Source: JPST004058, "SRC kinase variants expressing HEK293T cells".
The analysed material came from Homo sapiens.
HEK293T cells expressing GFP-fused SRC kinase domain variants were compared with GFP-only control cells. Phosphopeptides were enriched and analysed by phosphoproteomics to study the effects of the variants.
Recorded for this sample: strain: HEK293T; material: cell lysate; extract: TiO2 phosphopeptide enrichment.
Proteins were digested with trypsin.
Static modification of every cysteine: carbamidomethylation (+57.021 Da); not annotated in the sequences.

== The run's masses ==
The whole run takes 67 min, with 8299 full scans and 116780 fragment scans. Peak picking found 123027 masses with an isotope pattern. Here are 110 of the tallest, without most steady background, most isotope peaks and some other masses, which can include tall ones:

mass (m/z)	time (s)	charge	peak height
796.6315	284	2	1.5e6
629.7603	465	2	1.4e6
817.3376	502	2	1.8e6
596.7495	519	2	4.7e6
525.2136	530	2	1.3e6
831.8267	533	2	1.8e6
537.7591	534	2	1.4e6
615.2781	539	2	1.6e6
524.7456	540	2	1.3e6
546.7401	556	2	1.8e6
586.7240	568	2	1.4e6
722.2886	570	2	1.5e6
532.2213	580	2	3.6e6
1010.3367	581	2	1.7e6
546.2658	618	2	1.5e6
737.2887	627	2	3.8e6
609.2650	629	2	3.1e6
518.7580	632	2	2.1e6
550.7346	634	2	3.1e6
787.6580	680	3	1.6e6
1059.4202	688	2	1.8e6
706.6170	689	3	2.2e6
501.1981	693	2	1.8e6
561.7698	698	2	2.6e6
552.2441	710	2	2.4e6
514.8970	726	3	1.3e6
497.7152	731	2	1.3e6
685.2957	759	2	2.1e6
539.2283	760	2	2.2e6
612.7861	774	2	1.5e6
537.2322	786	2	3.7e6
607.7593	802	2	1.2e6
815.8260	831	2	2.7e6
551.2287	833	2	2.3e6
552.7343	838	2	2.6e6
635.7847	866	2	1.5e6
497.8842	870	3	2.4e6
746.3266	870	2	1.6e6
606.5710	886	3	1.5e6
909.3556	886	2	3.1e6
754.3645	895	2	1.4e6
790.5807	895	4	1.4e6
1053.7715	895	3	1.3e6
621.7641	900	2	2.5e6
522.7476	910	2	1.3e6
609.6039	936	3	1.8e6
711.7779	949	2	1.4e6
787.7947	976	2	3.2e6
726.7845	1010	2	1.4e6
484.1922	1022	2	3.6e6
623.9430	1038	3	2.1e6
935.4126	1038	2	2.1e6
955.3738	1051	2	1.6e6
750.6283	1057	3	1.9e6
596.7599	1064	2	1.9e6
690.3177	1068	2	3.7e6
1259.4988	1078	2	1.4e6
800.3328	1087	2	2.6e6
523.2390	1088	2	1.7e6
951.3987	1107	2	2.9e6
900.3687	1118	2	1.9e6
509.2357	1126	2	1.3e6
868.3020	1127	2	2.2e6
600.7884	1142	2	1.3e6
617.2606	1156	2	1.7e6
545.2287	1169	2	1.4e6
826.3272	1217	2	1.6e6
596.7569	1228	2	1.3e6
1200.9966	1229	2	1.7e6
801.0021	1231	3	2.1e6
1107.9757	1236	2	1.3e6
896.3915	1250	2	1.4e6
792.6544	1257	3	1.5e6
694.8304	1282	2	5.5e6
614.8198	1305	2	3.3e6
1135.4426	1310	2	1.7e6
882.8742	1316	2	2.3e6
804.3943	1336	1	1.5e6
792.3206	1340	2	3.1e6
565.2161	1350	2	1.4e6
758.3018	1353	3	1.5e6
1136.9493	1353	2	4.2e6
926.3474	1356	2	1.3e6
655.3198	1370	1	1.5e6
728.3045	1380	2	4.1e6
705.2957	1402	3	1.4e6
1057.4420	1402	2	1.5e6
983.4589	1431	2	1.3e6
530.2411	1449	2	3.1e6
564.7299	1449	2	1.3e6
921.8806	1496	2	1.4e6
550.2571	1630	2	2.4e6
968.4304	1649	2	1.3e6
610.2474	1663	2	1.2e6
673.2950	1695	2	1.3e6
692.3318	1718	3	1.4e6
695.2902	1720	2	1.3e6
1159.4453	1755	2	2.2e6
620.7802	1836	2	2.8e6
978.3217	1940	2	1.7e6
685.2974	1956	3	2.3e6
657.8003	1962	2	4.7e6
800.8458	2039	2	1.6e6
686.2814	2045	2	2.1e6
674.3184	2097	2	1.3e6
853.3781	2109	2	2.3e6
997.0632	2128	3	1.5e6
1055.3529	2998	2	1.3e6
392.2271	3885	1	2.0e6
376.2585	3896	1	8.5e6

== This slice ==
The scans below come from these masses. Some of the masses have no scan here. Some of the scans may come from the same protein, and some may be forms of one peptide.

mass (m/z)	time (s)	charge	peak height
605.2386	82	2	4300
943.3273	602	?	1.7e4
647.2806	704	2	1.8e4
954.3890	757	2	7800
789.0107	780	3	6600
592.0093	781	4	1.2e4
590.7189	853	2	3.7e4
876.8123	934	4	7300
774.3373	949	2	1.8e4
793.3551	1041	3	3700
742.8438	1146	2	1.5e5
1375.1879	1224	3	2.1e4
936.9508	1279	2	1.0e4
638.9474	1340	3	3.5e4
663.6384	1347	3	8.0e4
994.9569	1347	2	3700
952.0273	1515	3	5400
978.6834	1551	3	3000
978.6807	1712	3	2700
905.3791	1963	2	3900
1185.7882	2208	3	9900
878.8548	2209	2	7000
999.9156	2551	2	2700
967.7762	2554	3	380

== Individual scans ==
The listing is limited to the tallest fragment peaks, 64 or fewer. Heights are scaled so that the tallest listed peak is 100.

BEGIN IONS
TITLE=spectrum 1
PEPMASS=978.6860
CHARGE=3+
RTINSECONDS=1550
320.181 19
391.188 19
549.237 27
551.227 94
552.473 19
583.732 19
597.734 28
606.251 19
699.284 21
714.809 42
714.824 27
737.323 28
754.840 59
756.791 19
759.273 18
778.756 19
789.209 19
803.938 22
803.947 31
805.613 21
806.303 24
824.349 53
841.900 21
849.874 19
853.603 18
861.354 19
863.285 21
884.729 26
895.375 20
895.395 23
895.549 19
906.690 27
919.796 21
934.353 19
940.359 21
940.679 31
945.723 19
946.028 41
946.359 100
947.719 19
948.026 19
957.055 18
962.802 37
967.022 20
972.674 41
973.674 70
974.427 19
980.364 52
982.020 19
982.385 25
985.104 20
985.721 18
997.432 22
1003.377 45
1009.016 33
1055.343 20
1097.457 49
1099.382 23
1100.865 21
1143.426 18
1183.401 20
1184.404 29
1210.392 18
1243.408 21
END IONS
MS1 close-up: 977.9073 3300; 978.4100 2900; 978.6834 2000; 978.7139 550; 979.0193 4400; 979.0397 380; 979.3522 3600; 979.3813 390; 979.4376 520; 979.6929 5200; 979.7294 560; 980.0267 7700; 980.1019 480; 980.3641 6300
Peak labels:
| m/z | ion |
|---|---|
| 391.188 | y3 +SER |
| 551.227 | y4 +C |
| 737.323 | y6 +SV |
| 824.349 | y7 +S |
| 895.395 | y8 +A |
| 1097.457 | y10 +SD |
| 549.237 | y10^2 |
| 606.251 | y11^2 +N |
| 699.284 | y13^2 +DA |
| 756.791 | y14^2 +D |
| 1243.408 | y21^2 |
| 962.802 | b15^2 |
| 597.734 | y11-17^2 |
| 1183.401 | b20-18^2 |
| 946.028 | p-98^3 |
| 972.674 | p-18^3 |
| 946.359 | p-98^3+i |
Putative peptide: RYEPY[+79.9663]GMY[+79.9663]SDDDANSDASSVCSER - 0.45 or RY[+79.9663]EPYGMY[+79.9663]SDDDANSDASSVCSER - 0.25 or RY[+79.9663]EPY[+79.9663]GMYSDDDANSDASSVCSER - 0.05 or RYEPYGMY[+79.9663]S[+79.9663]DDDANSDASSVCSER - 0.05
Localization is not certain.
Source protein: CLIP-associating protein 1 (CLASP1, Q7Z460)

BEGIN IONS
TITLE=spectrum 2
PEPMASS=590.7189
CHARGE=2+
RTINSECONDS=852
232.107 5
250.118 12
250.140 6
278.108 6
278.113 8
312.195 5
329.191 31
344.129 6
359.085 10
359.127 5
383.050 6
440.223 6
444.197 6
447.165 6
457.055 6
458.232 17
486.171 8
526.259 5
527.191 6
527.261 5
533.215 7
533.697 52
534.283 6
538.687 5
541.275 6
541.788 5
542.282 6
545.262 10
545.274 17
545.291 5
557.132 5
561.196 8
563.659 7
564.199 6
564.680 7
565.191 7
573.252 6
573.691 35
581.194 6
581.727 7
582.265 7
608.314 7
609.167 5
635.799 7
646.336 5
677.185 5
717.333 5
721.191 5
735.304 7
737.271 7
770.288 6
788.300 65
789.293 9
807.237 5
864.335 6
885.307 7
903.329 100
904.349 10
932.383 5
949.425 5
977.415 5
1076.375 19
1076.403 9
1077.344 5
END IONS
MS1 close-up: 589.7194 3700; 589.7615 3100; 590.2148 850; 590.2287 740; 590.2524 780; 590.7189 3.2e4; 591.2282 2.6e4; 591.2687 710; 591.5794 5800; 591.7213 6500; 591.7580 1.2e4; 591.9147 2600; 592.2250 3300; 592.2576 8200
Peak labels:
| m/z | ion |
|---|---|
| 329.191 | y3 +PGR |
| 458.232 | y4 +E |
| 545.262 | y5 +S |
| 788.300 | y6 +Y[+79.9663] |
| 903.329 | y7 +D |
| 533.697 | y8^2 +Y |
| 278.113 | b2 +NY |
| 440.223 | y4-18 |
| 527.261 | y5-18 |
| 770.288 | y6-18 |
| 885.307 | y7-18 |
| 250.118 | a2 |
Putative peptide: NYDY[+79.9663]SEPGR - 0.98
Source protein: Ubiquitin carboxyl-terminal hydrolase 15 (USP15, Q9Y4E8)

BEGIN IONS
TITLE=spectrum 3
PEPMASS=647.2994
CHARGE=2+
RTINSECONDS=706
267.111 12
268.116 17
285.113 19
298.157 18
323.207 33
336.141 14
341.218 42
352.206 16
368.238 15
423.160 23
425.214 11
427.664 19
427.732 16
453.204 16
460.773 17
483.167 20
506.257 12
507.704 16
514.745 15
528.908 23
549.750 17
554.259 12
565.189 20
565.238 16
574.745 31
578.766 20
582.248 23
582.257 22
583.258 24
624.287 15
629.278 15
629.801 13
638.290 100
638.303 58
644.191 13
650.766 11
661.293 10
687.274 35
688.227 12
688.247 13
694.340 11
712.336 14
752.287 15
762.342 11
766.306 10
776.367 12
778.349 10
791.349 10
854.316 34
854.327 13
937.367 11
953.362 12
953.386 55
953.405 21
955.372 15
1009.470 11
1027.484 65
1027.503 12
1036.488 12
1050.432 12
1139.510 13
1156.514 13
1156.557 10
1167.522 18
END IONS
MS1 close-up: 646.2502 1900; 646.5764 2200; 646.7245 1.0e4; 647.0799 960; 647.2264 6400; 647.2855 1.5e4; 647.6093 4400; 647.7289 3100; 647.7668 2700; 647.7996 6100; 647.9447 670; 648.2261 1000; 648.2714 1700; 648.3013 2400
Peak labels:
| m/z | ion |
|---|---|
| 341.218 | y3 +PPK |
| 712.336 | y5 +Y[+79.9663]K |
| 1027.484 | y8 +SVE |
| 1156.514 | y9 +E |
| 578.766 | y9^2 |
| 267.111 | b2 +HE |
| 453.204 | b4 +SV |
| 582.248 | b5 +E |
| 953.386 | b7 +Y[+79.9663]K |
| 1050.432 | b8 +P |
| 323.207 | y3-18 |
| 1009.470 | y8-18 |
| 1139.510 | y9-17 |
| 565.238 | b9-18^2 |
| 425.214 | a4 |
| 554.259 | a5 |
| 638.290 | p-18^2 |
Putative peptide: HESVEY[+79.9663]KPPK - 0.99
Source protein: Ubiquitin carboxyl-terminal hydrolase 15 (USP15, Q9Y4E8)

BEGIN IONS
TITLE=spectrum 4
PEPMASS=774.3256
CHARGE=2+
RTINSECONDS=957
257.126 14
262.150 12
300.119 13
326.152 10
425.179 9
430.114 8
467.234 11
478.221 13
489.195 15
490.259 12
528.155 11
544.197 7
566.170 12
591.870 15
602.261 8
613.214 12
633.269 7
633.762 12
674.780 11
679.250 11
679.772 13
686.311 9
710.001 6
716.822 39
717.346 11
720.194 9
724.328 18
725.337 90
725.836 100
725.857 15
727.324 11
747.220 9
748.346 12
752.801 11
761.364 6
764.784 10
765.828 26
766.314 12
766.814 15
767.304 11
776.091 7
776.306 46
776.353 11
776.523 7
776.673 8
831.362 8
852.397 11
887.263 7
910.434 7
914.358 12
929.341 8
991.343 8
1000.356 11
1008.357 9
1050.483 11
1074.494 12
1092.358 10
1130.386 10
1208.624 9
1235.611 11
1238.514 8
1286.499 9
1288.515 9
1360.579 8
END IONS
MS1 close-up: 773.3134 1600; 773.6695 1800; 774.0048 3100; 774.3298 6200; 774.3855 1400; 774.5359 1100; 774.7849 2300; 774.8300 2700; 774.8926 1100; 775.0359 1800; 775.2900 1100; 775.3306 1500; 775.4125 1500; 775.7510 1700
Peak labels:
| m/z | ion |
|---|---|
| 262.150 | y2 +SR |
| 490.259 | y4 +ID |
| 748.346 | y6 +EE |
| 1288.515 | y11 |
| 929.341 | b8 |
| 1286.499 | b11 +EID |
| 602.261 | b6-17 |
| 831.362 | b8-98 |
| 725.337 | p-98^2 |
| 725.836 | p-98^2+i |
Putative peptide: KMTGSNT[+79.9663]EEIDSR - 0.50 or KMTGS[+79.9663]NTEEIDSR - 0.20 or KMT[+79.9663]GSNTEEIDSR - 0.20
Localization is not certain.
Source protein: Oxidation resistance protein 1 (OXR1, Q8N573)

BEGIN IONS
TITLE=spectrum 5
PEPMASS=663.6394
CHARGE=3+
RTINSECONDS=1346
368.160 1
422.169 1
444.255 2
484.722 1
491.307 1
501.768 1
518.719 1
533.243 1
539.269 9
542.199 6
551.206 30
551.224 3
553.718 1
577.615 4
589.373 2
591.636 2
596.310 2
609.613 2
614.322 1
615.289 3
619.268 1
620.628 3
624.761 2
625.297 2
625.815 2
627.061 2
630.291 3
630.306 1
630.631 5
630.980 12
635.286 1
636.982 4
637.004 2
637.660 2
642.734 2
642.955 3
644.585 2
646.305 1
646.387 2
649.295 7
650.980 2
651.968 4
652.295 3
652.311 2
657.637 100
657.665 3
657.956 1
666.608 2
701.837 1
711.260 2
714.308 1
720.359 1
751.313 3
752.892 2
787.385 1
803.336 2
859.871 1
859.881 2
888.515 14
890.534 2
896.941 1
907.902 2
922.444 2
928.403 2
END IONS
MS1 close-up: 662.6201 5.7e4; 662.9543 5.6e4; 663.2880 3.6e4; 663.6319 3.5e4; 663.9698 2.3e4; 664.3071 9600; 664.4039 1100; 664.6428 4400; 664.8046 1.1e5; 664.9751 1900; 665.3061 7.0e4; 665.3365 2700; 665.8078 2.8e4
Peak labels:
| m/z | ion |
|---|---|
| 589.373 | y5 |
| 888.515 | y8 +PTT |
| 701.837 | y11^2 +Y[+79.9663]RD |
| 539.269 | y13^3 +GR |
| 577.615 | y14^3 +D |
| 620.628 | y15^3 +E |
| 551.206 | b8^2 |
| 907.902 | b15^2 |
| 542.199 | b8-18^2 |
| 630.980 | p-98^3 |
| 657.637 | p-18^3 |
| 657.956 | p-17^3 |
Putative peptide: EEDGRY[+79.9663]RDPTTVTTLR - 0.90
Source protein: Serine/threonine-protein phosphatase 2A 55 kDa regulatory subunit B alpha isoform (PPP2R2A, P63151)

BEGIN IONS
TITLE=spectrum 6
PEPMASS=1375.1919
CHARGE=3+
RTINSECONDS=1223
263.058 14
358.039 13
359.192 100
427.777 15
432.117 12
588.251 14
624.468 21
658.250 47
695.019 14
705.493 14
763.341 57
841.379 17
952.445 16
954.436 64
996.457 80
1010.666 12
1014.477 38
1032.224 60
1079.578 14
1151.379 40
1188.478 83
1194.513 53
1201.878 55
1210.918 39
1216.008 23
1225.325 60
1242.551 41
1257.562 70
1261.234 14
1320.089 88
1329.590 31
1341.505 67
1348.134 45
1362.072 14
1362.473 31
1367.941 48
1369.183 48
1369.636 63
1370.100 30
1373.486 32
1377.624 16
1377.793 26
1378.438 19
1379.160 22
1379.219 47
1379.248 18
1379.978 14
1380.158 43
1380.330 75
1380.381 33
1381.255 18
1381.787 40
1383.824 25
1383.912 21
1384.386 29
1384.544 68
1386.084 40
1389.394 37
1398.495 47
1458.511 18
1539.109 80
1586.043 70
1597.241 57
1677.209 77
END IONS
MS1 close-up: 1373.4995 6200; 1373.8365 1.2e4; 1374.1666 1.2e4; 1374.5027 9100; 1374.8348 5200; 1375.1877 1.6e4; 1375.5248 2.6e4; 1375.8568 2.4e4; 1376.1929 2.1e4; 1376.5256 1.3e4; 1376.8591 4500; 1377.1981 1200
Peak labels:
| m/z | ion |
|---|---|
| 1242.551 | y13 |
| 1329.590 | y14 +S |
| 1539.109 | y31^2 |
| 1362.473 | b12 |
| 1586.043 | b30^2 |
| 763.341 | b7-98 |
| 1369.183 | p-18^3 |
Putative peptide: LHS[+79.9663]AEQDADDEAADDTDDTSSVTSS[+79.9663]ASSTTSSQSGSGTSR - 0.15 or LHS[+79.9663]AEQDADDEAADDTDDTSSVTS[+79.9663]SASSTTSSQSGSGTSR - 0.10 or LHS[+79.9663]AEQDADDEAADDTDDTSS[+79.9663]VTSSASSTTSSQSGSGTSR - 0.10 or LHS[+79.9663]AEQDADDEAADDTDDTS[+79.9663]SVTSSASSTTSSQSGSGTSR - 0.05
Localization is not certain.
Source protein: (E3-independent) E2 ubiquitin-conjugating enzyme (UBE2O, Q9C0C9), if the peptide is right

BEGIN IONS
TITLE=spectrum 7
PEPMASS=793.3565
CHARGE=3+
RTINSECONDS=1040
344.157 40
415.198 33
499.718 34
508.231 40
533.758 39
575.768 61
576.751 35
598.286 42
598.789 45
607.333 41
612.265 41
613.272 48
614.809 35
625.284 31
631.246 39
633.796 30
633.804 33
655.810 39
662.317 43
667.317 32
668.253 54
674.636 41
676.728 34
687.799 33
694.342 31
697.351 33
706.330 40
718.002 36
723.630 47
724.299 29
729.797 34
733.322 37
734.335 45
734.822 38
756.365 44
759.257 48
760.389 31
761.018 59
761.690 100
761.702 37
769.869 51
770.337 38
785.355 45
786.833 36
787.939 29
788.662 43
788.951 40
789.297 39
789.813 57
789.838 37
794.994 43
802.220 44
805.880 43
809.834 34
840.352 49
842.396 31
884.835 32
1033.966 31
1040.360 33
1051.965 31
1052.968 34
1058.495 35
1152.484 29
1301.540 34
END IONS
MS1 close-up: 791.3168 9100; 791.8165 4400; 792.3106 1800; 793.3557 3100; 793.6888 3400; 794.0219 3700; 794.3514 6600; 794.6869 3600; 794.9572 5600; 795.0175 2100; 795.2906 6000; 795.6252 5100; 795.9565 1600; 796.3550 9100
Peak labels: nothing assigned
Putative peptide: not identified

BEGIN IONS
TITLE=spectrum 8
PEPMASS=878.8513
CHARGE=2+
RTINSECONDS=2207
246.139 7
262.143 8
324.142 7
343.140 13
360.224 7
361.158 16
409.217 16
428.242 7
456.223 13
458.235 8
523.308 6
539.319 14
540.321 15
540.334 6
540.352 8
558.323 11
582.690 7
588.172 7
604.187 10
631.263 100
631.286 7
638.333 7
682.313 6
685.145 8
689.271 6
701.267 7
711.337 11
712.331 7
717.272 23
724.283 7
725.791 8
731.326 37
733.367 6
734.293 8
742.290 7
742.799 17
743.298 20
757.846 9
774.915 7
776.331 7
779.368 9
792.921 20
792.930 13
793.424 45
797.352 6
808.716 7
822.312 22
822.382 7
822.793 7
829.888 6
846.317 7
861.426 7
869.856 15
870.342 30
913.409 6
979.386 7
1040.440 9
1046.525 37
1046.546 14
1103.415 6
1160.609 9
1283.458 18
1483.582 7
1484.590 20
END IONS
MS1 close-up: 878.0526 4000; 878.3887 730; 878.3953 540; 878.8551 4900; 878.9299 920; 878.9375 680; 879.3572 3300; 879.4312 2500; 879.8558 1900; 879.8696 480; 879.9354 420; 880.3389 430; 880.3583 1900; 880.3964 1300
Peak labels:
| m/z | ion |
|---|---|
| 262.143 | y2 +DK |
| 682.313 | y5 +CIF |
| 797.352 | y6 +D |
| 1040.440 | y8 +EN |
| 1283.458 | y9 +Y[+79.9663] |
| 1483.582 | y11 +SL |
| 742.290 | y11^2 |
| 822.312 | y12^2 +C |
| 361.158 | b3 +LCS |
| 717.272 | b5 +LY[+79.9663] |
| 846.317 | b6 +E |
| 343.140 | b3-18 |
| 456.223 | b4-18 |
| 689.271 | a5 |
| 869.856 | p-18^2 |
| 870.342 | p-17^2 |
| 604.187 | internal CSLY[+79.9663] |
Putative peptide: LCSLY[+79.9663]ENDCIFDK - 0.99
Source protein: Serine/threonine-protein phosphatase 2A 55 kDa regulatory subunit B alpha isoform (PPP2R2A, P63151) (or a close relative)

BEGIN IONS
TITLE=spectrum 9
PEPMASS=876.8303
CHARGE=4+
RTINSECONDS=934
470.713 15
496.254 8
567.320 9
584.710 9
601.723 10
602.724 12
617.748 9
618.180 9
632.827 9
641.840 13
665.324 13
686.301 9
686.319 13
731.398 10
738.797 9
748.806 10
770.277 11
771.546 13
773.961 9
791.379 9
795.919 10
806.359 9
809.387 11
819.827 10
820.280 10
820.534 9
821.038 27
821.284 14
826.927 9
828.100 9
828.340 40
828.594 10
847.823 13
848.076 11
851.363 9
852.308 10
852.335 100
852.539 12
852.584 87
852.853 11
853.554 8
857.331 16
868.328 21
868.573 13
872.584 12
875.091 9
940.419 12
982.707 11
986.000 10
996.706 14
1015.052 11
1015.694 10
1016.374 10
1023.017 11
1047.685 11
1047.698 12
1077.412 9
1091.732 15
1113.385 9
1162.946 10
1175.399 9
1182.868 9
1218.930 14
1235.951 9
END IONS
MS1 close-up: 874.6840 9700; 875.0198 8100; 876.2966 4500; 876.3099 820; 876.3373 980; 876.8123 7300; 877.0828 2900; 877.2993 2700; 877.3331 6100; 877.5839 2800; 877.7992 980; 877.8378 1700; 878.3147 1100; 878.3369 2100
Peak labels:
| m/z | ion |
|---|---|
| 940.419 | y10 |
| 470.713 | y10^2 |
| 1047.698 | y30^3 |
| 820.280 | y31^4 +H |
| 665.324 | b6 |
| 1091.732 | b31^3 |
| 851.363 | y9-18 |
| 1016.374 | b9-98 |
| 601.723 | b11-98^2 |
| 852.335 | p-98^4 |
| 872.584 | p-17^4 |
| 820.534 | y31^4+i |
| 852.584 | p-98^4+i |
Putative peptide: LIHGEDS[+79.9663]DS[+79.9663]EGEEEGRGSSGCSEAGGAGHEEGR - 0.15 or LIHGEDS[+79.9663]DSEGEEEGRGSS[+79.9663]GCSEAGGAGHEEGR - 0.10 or LIHGEDS[+79.9663]DSEGEEEGRGS[+79.9663]SGCSEAGGAGHEEGR - 0.10 or LIHGEDS[+79.9663]DSEGEEEGRGSSGCS[+79.9663]EAGGAGHEEGR - 0.10
Localization is not certain.
Source protein: (E3-independent) E2 ubiquitin-conjugating enzyme (UBE2O, Q9C0C9), if the peptide is right

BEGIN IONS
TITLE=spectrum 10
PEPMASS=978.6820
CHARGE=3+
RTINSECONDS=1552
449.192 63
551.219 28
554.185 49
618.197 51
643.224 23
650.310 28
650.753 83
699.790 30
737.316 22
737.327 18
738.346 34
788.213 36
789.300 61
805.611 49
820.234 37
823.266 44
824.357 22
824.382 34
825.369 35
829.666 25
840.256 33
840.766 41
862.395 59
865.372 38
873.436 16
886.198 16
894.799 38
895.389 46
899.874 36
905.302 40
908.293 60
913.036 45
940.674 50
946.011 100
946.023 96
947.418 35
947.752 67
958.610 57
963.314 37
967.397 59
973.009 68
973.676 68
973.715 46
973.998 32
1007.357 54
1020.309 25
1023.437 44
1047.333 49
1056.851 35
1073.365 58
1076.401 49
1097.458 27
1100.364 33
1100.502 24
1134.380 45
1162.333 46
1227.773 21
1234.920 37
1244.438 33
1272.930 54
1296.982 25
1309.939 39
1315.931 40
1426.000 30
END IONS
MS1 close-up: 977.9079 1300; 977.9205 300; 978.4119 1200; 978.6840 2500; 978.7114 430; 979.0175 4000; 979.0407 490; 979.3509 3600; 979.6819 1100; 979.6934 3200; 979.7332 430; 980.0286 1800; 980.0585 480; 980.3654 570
Peak labels:
| m/z | ion |
|---|---|
| 551.219 | y4 |
| 737.327 | y6 +SV |
| 824.357 | y7 +S |
| 895.389 | y8 +A |
| 1097.458 | y10 +SD |
| 1073.365 | y19^2 |
| 789.300 | b5 |
| 1020.309 | b16^2 |
| 1315.931 | b22^2 |
| 1047.333 | b17-17^2 |
| 1134.380 | b19-17^2 |
| 946.023 | p-98^3 |
| 973.009 | p-17^3 |
Putative peptide: RY[+79.9663]EPYGMY[+79.9663]SDDDANSDASSVCSER - 0.50 or RYEPY[+79.9663]GMY[+79.9663]SDDDANSDASSVCSER - 0.30
Localization is not certain.
Source protein: CLIP-associating protein 1 (CLASP1, Q7Z460), if the peptide is right

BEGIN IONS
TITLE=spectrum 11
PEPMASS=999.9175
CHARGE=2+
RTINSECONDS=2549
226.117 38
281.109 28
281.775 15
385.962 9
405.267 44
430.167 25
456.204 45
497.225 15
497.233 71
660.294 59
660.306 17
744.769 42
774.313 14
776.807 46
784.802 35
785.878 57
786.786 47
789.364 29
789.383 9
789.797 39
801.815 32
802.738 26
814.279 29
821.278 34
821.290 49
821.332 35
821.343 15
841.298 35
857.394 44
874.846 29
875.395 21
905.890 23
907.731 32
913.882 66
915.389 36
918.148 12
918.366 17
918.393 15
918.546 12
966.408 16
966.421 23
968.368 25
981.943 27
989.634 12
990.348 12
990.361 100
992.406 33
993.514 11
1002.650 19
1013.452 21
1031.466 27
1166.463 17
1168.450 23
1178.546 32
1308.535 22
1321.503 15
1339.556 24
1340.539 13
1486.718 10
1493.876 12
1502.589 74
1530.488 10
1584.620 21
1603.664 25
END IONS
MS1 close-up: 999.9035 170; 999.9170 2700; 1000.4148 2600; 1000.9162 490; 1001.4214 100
Peak labels:
| m/z | ion |
|---|---|
| 821.290 | y6 |
| 968.368 | y7 +F |
| 1502.589 | y11 |
| 913.882 | y14^2 +PQV |
| 497.233 | b5 |
| 660.294 | b6 +Y |
| 918.393 | b8 +EE |
| 1031.466 | b9 +L |
| 1178.546 | b10 +F |
| 1321.503 | y10-18 |
| 1584.620 | y12-17 |
| 1013.452 | b9-18 |
Putative peptide: GDPQVYEELFSY[+79.9663]SCPK - 0.90
Source protein: Eukaryotic translation initiation factor 3 subunit L (EIF3L, Q9Y262)

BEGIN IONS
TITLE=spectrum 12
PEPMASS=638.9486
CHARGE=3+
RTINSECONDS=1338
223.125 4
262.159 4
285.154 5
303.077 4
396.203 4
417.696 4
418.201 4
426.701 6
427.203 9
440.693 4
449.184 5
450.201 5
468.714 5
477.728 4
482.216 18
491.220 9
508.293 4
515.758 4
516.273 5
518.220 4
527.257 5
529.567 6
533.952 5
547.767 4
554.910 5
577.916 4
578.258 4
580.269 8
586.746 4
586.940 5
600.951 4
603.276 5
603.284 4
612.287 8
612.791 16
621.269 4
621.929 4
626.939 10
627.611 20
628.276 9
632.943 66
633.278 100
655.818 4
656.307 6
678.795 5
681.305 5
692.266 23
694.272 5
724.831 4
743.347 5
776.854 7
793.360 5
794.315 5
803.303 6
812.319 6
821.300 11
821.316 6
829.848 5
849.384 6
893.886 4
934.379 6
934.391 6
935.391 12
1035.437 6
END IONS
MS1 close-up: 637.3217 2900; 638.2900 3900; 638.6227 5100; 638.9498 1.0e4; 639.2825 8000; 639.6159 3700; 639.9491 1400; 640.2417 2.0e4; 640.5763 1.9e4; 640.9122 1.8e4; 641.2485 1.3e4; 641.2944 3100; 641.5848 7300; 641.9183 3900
Peak labels:
| m/z | ion |
|---|---|
| 692.266 | y5 |
| 821.300 | y6 +E |
| 934.391 | y7 +L |
| 1035.437 | y8 +T |
| 518.220 | y8^2 |
| 586.746 | y9^2 +H |
| 724.831 | y11^2 +LY |
| 793.360 | y12^2 +H |
| 580.269 | b5 |
| 743.347 | b6 +Y |
| 440.693 | b7^2 +H |
| 491.220 | b8^2 +T |
| 547.767 | b9^2 +L |
| 612.287 | b10^2 +E |
| 803.303 | y6-18 |
| 449.184 | b4-18 |
| 482.216 | b8-18^2 |
| 603.284 | b10-18^2 |
| 632.943 | p-18^3 |
| 633.278 | p-17^3 |
Putative peptide: EAEHLYHTLESSY[+79.9663]QK - 0.99
Source protein: CLIP-associating protein 1 (CLASP1, Q7Z460)

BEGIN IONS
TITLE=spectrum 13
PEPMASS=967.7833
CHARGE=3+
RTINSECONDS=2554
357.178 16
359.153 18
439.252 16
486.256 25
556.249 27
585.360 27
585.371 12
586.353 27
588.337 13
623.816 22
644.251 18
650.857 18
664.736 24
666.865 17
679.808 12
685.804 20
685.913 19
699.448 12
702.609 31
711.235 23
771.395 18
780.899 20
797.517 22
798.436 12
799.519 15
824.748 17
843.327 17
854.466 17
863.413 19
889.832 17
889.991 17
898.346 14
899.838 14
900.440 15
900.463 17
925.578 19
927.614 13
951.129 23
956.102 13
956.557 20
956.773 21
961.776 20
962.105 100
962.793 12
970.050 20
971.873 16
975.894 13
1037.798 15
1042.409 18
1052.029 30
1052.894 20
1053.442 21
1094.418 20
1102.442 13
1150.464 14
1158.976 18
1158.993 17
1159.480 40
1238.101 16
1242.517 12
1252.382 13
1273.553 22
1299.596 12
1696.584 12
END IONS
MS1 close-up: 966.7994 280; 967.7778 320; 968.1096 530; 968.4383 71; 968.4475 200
Peak labels:
| m/z | ion |
|---|---|
| 585.360 | y5 |
| 797.517 | y7 +VI |
| 925.578 | y8 +Q |
| 357.178 | b3 +QDL |
| 1052.894 | b15^2 |
| 1102.442 | b16^2 +V |
| 1158.976 | b17^2 +I |
| 650.857 | y11-17^2 |
| 900.440 | y14-18^2 |
| 898.346 | b13-18^2 |
| 1150.464 | b17-17^2 |
| 961.776 | p-18^3 |
| 962.105 | p-17^3 |
| 1159.480 | b17^2+i |
Putative peptide: QDLAY[+79.9663]ERQY[+79.9663]EQQTYQVIPEVIK - 0.20 or QDLAYERQY[+79.9663]EQQT[+79.9663]YQVIPEVIK - 0.15 or QDLAYERQY[+79.9663]EQQTY[+79.9663]QVIPEVIK - 0.10 or QDLAY[+79.9663]ERQYEQQTY[+79.9663]QVIPEVIK - 0.05
Localization is not certain.
Source protein: Eukaryotic translation initiation factor 3 subunit L (EIF3L, Q9Y262), if the peptide is right

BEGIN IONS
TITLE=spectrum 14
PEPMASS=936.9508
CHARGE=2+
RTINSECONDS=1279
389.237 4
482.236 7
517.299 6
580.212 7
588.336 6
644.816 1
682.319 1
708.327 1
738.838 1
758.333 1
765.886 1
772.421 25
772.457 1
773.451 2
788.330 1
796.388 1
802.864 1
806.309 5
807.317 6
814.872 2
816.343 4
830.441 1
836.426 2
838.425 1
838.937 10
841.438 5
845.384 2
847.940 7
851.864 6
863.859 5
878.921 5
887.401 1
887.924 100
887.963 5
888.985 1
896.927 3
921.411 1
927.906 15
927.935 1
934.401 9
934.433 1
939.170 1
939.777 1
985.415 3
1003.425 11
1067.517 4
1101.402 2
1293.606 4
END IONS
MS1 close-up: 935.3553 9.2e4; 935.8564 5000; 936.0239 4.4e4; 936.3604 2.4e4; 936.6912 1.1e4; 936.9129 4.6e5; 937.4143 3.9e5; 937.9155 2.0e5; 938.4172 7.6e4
Peak labels: nothing assigned
Putative peptide: not identified

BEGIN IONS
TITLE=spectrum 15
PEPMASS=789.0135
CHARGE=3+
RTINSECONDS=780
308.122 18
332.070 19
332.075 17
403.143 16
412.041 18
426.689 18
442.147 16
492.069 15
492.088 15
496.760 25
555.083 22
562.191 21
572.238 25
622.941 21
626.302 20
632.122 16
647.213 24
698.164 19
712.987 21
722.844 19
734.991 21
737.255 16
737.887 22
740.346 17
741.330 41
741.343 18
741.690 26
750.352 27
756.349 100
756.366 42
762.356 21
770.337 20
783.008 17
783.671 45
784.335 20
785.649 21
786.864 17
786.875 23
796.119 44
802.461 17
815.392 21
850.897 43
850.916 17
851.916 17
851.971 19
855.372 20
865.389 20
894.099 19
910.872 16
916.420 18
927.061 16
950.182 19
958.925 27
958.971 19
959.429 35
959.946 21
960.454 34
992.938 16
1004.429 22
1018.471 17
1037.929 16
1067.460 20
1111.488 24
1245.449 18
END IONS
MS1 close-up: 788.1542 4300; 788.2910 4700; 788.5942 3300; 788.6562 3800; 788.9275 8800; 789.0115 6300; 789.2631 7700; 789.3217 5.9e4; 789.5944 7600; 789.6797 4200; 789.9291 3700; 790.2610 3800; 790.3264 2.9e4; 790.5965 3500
Peak labels:
| m/z | ion |
|---|---|
| 496.760 | y8^2 |
| 722.844 | y12^2 |
| 786.875 | y14^2 +GA |
| 815.392 | y15^2 +G |
| 850.897 | y16^2 +A |
| 958.925 | y18^2 +SE |
| 1067.460 | y20^2 +GC |
| 762.356 | y6-17 |
| 737.887 | y14-98^2 |
| 1018.471 | y20-98^2 |
| 647.213 | b7-18 |
| 756.349 | p-98^3 |
| 783.008 | p-18^3 |
| 959.429 | y18^2+i |
Putative peptide: GSSGCSEAGGAGHEEGRAS[+79.9663]PLRR - 0.90
Source protein: (E3-independent) E2 ubiquitin-conjugating enzyme (UBE2O, Q9C0C9)

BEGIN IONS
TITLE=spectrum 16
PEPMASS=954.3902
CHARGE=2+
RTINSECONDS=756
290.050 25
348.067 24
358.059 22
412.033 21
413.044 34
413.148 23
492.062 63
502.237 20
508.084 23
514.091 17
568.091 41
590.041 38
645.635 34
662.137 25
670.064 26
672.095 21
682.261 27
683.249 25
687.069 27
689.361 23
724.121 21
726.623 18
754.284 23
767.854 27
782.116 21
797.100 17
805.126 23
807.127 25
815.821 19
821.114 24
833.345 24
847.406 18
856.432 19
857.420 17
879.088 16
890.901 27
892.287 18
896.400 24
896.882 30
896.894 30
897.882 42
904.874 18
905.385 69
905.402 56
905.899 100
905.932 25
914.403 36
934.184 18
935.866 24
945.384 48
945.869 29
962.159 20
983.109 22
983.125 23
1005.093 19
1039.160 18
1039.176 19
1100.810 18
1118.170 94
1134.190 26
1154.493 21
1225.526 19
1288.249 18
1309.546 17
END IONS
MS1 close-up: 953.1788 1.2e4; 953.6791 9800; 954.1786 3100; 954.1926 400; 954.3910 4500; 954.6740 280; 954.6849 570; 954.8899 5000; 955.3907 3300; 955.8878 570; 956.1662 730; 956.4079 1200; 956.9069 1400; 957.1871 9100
Peak labels:
| m/z | ion |
|---|---|
| 682.261 | y5 |
| 1154.493 | y10 |
| 1225.526 | y11 +A |
| 683.249 | b6 |
| 754.284 | b7 +A |
| 1309.546 | b13-98 |
| 905.402 | p-98^2 |
| 945.384 | p-18^2 |
| 945.869 | p-17^2 |
| 905.899 | p-98^2+i |
Putative peptide: RQSSGS[+79.9663]ATNVAST[+79.9663]PDNR - 0.25 or RQSS[+79.9663]GSATNVAST[+79.9663]PDNR - 0.15 or RQS[+79.9663]SGSATNVAST[+79.9663]PDNR - 0.15 or RQSSGS[+79.9663]ATNVAS[+79.9663]TPDNR - 0.15
Localization is not certain.
Source protein: CLIP-associating protein 1 (CLASP1, Q7Z460), if the peptide is right

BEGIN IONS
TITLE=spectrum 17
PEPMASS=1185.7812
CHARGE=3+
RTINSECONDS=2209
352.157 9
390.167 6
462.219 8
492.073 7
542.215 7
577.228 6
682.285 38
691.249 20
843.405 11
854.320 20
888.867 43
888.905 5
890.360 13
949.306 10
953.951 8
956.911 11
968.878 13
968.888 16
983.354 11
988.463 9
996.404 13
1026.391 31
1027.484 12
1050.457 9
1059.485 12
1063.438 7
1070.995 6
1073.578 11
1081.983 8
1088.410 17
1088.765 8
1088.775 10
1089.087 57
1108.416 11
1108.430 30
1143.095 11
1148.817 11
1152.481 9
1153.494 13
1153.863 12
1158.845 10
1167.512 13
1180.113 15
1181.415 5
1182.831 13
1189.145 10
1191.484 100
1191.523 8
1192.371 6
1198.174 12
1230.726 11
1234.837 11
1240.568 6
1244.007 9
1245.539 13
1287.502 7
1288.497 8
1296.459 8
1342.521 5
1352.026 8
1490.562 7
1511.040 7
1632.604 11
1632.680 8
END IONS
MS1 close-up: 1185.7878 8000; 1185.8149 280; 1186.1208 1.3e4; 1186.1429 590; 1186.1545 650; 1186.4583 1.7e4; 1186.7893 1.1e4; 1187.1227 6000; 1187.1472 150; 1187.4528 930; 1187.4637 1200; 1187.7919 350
Peak labels:
| m/z | ion |
|---|---|
| 1063.438 | y9 |
| 968.878 | y16^2 |
| 1026.391 | y17^2 +D |
| 1490.562 | y25^2 |
| 1088.410 | y28^3 +PAD |
| 390.167 | b3 +[+42.0106]-SYP |
| 691.249 | b6 +ADD |
| 854.320 | b7 +Y |
| 983.354 | b8 +E |
| 1342.521 | y23-18^2 |
| 1181.415 | b10-18 |
| 1511.040 | b25-18^2 |
| 1180.113 | p-17^3 |
Putative peptide: [+42.0106]-SYPADDYESEAAYDPYAY[+79.9663]PSDYDMHTGDPK - 0.50 or [+42.0106]-SYPADDYESEAAYDPY[+79.9663]AYPSDYDMHTGDPK - 0.30 or [+42.0106]-SYPADDYESEAAYDPYAYPSDY[+79.9663]DMHTGDPK - 0.10
Localization is not certain.
Source protein: Eukaryotic translation initiation factor 3 subunit L (EIF3L, Q9Y262)

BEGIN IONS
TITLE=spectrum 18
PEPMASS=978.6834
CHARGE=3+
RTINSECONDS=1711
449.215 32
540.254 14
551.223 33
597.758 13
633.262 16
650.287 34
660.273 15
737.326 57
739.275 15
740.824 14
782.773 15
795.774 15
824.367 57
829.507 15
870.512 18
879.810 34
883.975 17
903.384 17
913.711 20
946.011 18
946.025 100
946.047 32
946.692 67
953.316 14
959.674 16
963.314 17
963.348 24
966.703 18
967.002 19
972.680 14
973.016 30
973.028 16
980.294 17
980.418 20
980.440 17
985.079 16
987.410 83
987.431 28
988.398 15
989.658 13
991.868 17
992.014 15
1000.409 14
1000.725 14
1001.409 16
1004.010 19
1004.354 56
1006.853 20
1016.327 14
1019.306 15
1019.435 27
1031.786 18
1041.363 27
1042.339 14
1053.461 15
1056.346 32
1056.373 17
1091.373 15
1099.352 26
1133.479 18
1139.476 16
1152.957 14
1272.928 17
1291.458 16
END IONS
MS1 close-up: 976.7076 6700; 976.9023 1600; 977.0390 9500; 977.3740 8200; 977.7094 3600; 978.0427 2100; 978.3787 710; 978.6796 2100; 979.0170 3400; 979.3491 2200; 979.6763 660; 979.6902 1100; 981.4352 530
Peak labels:
| m/z | ion |
|---|---|
| 551.223 | y4 |
| 650.287 | y5 +V |
| 737.326 | y6 +S |
| 824.367 | y7 +S |
| 1291.458 | y11 |
| 739.275 | y13^2 +DA |
| 1019.306 | y17^2 |
| 449.215 | b3 +RYE |
| 1099.352 | b18^2 |
| 633.262 | y5-17 |
| 1006.853 | b17-98^2 |
| 946.025 | p-98^3 |
| 972.680 | p-18^3 |
| 973.016 | p-17^3 |
Putative peptide: RYEPYGMY[+79.9663]SDDDANS[+79.9663]DASSVCSER - 0.45 or RYEPY[+79.9663]GMYSDDDANS[+79.9663]DASSVCSER - 0.10 or RYEPYGMYS[+79.9663]DDDANS[+79.9663]DASSVCSER - 0.10 or RYEPYGMY[+79.9663]S[+79.9663]DDDANSDASSVCSER - 0.10
Localization is not certain.
Source protein: CLIP-associating protein 1 (CLASP1, Q7Z460), if the peptide is right

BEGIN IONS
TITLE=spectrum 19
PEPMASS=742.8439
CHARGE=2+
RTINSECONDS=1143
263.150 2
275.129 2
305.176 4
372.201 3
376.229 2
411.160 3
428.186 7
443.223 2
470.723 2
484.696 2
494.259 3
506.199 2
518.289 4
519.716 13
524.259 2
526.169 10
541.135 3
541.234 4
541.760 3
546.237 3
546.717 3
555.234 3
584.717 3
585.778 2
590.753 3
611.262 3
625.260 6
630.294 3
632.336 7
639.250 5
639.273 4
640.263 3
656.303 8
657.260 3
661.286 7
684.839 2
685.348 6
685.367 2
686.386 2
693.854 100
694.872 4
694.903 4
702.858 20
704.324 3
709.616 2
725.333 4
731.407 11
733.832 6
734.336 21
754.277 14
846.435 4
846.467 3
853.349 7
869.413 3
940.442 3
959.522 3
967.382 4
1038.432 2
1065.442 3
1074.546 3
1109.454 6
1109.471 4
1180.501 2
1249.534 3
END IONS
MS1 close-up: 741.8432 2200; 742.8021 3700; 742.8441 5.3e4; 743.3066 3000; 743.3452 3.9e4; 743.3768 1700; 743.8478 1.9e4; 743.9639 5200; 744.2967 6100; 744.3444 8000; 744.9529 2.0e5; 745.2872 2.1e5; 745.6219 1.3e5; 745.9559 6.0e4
Peak labels:
| m/z | ion |
|---|---|
| 305.176 | y3 +SAK |
| 518.289 | y6 +AAA |
| 632.336 | y7 +N |
| 731.407 | y8 +V |
| 846.435 | y9 +D |
| 959.522 | y10 +I |
| 1074.546 | y11 +D |
| 526.169 | b4 |
| 639.250 | b5 +I |
| 754.277 | b6 +D |
| 853.349 | b7 +V |
| 967.382 | b8 +N |
| 1038.432 | b9 +A |
| 519.716 | b9^2 |
| 1109.454 | b10 +A |
| 555.234 | b10^2 |
| 1180.501 | b11 +A |
| 590.753 | b11^2 |
| 428.186 | b4-98 |
| 656.303 | b6-98 |
| 869.413 | b8-98 |
| 940.442 | b9-98 |
| 470.723 | b9-98^2 |
| 546.237 | b10-18^2 |
| 546.717 | b10-17^2 |
| 541.760 | b11-98^2 |
| 1249.534 | b12-18 |
| 625.260 | b12-18^2 |
| 661.286 | b13-17^2 |
| 693.854 | p-98^2 |
| 733.832 | p-18^2 |
| 734.336 | p-17^2 |
Putative peptide: S[+79.9663]RSDIDVNAAASAK - 0.50 or SRS[+79.9663]DIDVNAAASAK - 0.50
Localization is not certain.
Source protein: CLIP-associating protein 1 (CLASP1, Q7Z460)

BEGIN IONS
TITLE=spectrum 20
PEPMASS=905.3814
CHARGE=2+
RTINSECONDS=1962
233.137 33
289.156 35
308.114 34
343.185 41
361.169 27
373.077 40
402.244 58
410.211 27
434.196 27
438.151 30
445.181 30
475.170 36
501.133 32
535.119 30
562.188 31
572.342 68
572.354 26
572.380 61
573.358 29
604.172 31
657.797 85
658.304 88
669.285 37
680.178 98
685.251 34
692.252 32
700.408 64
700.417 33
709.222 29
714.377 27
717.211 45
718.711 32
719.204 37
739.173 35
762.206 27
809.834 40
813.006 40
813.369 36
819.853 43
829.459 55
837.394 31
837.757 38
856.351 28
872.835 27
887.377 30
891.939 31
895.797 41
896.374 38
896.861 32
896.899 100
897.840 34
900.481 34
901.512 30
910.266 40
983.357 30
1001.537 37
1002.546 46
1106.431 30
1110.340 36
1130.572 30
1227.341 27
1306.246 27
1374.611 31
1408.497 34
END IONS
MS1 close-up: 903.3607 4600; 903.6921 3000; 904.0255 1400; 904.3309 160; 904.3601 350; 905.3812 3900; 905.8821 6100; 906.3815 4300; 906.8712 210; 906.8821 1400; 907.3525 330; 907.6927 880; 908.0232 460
Peak labels:
| m/z | ion |
|---|---|
| 289.156 | y2 +NR |
| 402.244 | y3 +L |
| 572.354 | y5 +GL |
| 700.408 | y6 +Q |
| 829.459 | y7 +E |
| 900.481 | y8 +A |
| 1001.537 | y9 +T |
| 1130.572 | y10 +E |
| 680.178 | b4 |
| 910.266 | b6 +ET |
| 1110.340 | b8 +AE |
| 1408.497 | b11 +QGL |
| 896.374 | p-18^2 |
| 896.861 | p-17^2 |
| 1002.546 | y9+i |
Putative peptide: FCEY[+79.9663]ETAEQGLLNR - 0.99
Source protein: Zinc finger Y-chromosomal protein (ZFY, P08048) (or a close relative)

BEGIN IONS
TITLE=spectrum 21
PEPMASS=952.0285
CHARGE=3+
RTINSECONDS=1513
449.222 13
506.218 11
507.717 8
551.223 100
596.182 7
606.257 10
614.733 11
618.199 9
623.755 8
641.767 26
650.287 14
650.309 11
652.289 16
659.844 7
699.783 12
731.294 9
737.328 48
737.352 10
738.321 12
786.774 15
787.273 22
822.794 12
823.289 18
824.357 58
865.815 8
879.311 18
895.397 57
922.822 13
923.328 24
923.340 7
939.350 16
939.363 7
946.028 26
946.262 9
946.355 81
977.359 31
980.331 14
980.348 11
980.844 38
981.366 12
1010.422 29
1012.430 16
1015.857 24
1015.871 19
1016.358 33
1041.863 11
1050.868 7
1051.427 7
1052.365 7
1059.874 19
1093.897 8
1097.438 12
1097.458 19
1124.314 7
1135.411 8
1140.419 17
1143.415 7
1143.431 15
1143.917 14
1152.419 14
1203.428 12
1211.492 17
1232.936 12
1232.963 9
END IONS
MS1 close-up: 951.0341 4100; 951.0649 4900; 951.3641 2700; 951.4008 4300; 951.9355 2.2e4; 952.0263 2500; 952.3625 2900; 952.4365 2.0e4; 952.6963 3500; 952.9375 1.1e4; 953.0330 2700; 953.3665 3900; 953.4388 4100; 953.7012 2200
Peak labels:
| m/z | ion |
|---|---|
| 551.223 | y4 |
| 650.287 | y5 +V |
| 737.328 | y6 +S |
| 824.357 | y7 +S |
| 895.397 | y8 +A |
| 1010.422 | y9 +D |
| 1097.458 | y10 +S |
| 1211.492 | y11 +N |
| 606.257 | y11^2 |
| 641.767 | y12^2 +A |
| 939.363 | y17^2 |
| 1203.428 | y21^2 |
| 449.222 | b3 +RYE |
| 977.359 | b7 |
| 1140.419 | b8 +Y |
| 786.774 | b12^2 |
| 879.311 | b14^2 +AN |
| 922.822 | b15^2 +S |
| 980.348 | b16^2 +D |
| 1015.857 | b17^2 +A |
| 1152.419 | b20^2 +SSV |
| 1050.868 | b18-17^2 |
| 1093.897 | b19-18^2 |
| 1143.415 | b20-18^2 |
| 1143.917 | b20-17^2 |
| 946.028 | p-18^3 |
| 946.355 | p-17^3 |
| 787.273 | b12^2+i |
| 923.328 | b15^2+i |
| 1016.358 | b17^2+i |
Putative peptide: RYEPY[+79.9663]GMYSDDDANSDASSVCSER - 0.80 or RY[+79.9663]EPYGMYSDDDANSDASSVCSER - 0.20
Localization is not certain.
Source protein: CLIP-associating protein 1 (CLASP1, Q7Z460)

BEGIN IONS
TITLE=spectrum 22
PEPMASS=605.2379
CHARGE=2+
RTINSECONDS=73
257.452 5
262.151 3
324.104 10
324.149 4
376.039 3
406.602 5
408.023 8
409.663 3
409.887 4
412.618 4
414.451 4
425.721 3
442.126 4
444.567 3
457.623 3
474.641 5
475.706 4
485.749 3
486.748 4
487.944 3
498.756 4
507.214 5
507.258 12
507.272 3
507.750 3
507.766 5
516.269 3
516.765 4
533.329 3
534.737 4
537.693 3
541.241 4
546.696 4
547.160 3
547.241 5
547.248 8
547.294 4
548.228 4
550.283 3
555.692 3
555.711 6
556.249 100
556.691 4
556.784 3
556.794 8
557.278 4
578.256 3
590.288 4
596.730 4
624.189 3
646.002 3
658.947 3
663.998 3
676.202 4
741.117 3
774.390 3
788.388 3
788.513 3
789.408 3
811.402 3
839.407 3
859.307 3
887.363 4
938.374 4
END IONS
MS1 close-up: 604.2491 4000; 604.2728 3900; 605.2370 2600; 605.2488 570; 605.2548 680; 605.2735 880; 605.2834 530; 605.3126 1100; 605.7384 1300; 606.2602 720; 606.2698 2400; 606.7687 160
Peak labels: nothing assigned
Putative peptide: not identified

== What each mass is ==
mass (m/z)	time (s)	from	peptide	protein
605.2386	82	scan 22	unknown	-
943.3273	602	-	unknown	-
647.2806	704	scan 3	HESVEY[+79.9663]KPPK	USP15
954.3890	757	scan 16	RQSSGS[+79.9663]ATNVAST[+79.9663]PDNR (only a guess)	CLASP1, if the peptide is right
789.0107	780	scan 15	GSSGCSEAGGAGHEEGRAS[+79.9663]PLRR	UBE2O
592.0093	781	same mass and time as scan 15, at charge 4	GSSGCSEAGGAGHEEGRAS[+79.9663]PLRR	UBE2O
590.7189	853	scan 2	NYDY[+79.9663]SEPGR	USP15
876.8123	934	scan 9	LIHGEDS[+79.9663]DS[+79.9663]EGEEEGRGSSGCSEAGGAGHEEGR (only a guess)	UBE2O, if the peptide is right
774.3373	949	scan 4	KMTGSNT[+79.9663]EEIDSR (site uncertain)	OXR1
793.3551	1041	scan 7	unknown	-
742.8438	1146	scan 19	S[+79.9663]RSDIDVNAAASAK (site uncertain)	CLASP1
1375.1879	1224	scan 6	LHS[+79.9663]AEQDADDEAADDTDDTSSVTSS[+79.9663]ASSTTSSQSGSGTSR (only a guess)	UBE2O, if the peptide is right
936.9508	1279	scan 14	unknown	-
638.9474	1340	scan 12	EAEHLYHTLESSY[+79.9663]QK	CLASP1
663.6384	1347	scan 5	EEDGRY[+79.9663]RDPTTVTTLR	PPP2R2A
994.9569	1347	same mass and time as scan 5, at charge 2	EEDGRY[+79.9663]RDPTTVTTLR	PPP2R2A
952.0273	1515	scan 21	RYEPY[+79.9663]GMYSDDDANSDASSVCSER (site uncertain)	CLASP1
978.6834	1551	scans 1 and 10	RY[+79.9663]EPYGMY[+79.9663]SDDDANSDASSVCSER (only a guess)	CLASP1, if the peptide is right
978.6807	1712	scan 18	RYEPYGMY[+79.9663]SDDDANS[+79.9663]DASSVCSER (only a guess)	CLASP1, if the peptide is right
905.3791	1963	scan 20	FCEY[+79.9663]ETAEQGLLNR	ZFY (or a close relative)
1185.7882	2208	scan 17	[+42.0106]-SYPADDYESEAAYDPYAY[+79.9663]PSDYDMHTGDPK (site uncertain)	EIF3L
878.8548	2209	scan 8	LCSLY[+79.9663]ENDCIFDK	PPP2R2A (or a close relative)
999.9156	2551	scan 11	GDPQVYEELFSY[+79.9663]SCPK	EIF3L
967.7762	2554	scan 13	QDLAY[+79.9663]ERQY[+79.9663]EQQTYQVIPEVIK (only a guess)	EIF3L, if the peptide is right

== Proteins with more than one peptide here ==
- Scans 1, 12, 19 and 21: 3 peptides of CLIP-associating protein 1 (CLASP1, Q7Z460). These scans cover residues 520-534, 598-611 and 815-838 of its 1538 residues. Scans 10, 16 and 18 may belong here too.
- Scans 2 and 3: 2 peptides of Ubiquitin carboxyl-terminal hydrolase 15 (USP15, Q9Y4E8). These scans cover residues 273-281 and 773-782 of its 981 residues.
- Scans 5 and 8: 2 peptides of Serine/threonine-protein phosphatase 2A 55 kDa regulatory subunit B alpha isoform (PPP2R2A, P63151). These scans cover residues 138-153 and 333-345 of its 447 residues. 1 of the peptides could also come from a close relative.
- Scans 11 and 17: 2 peptides of Eukaryotic translation initiation factor 3 subunit L (EIF3L, Q9Y262). These scans cover residues 2-31 and 404-419 of its 564 residues. Scan 13 may belong here too.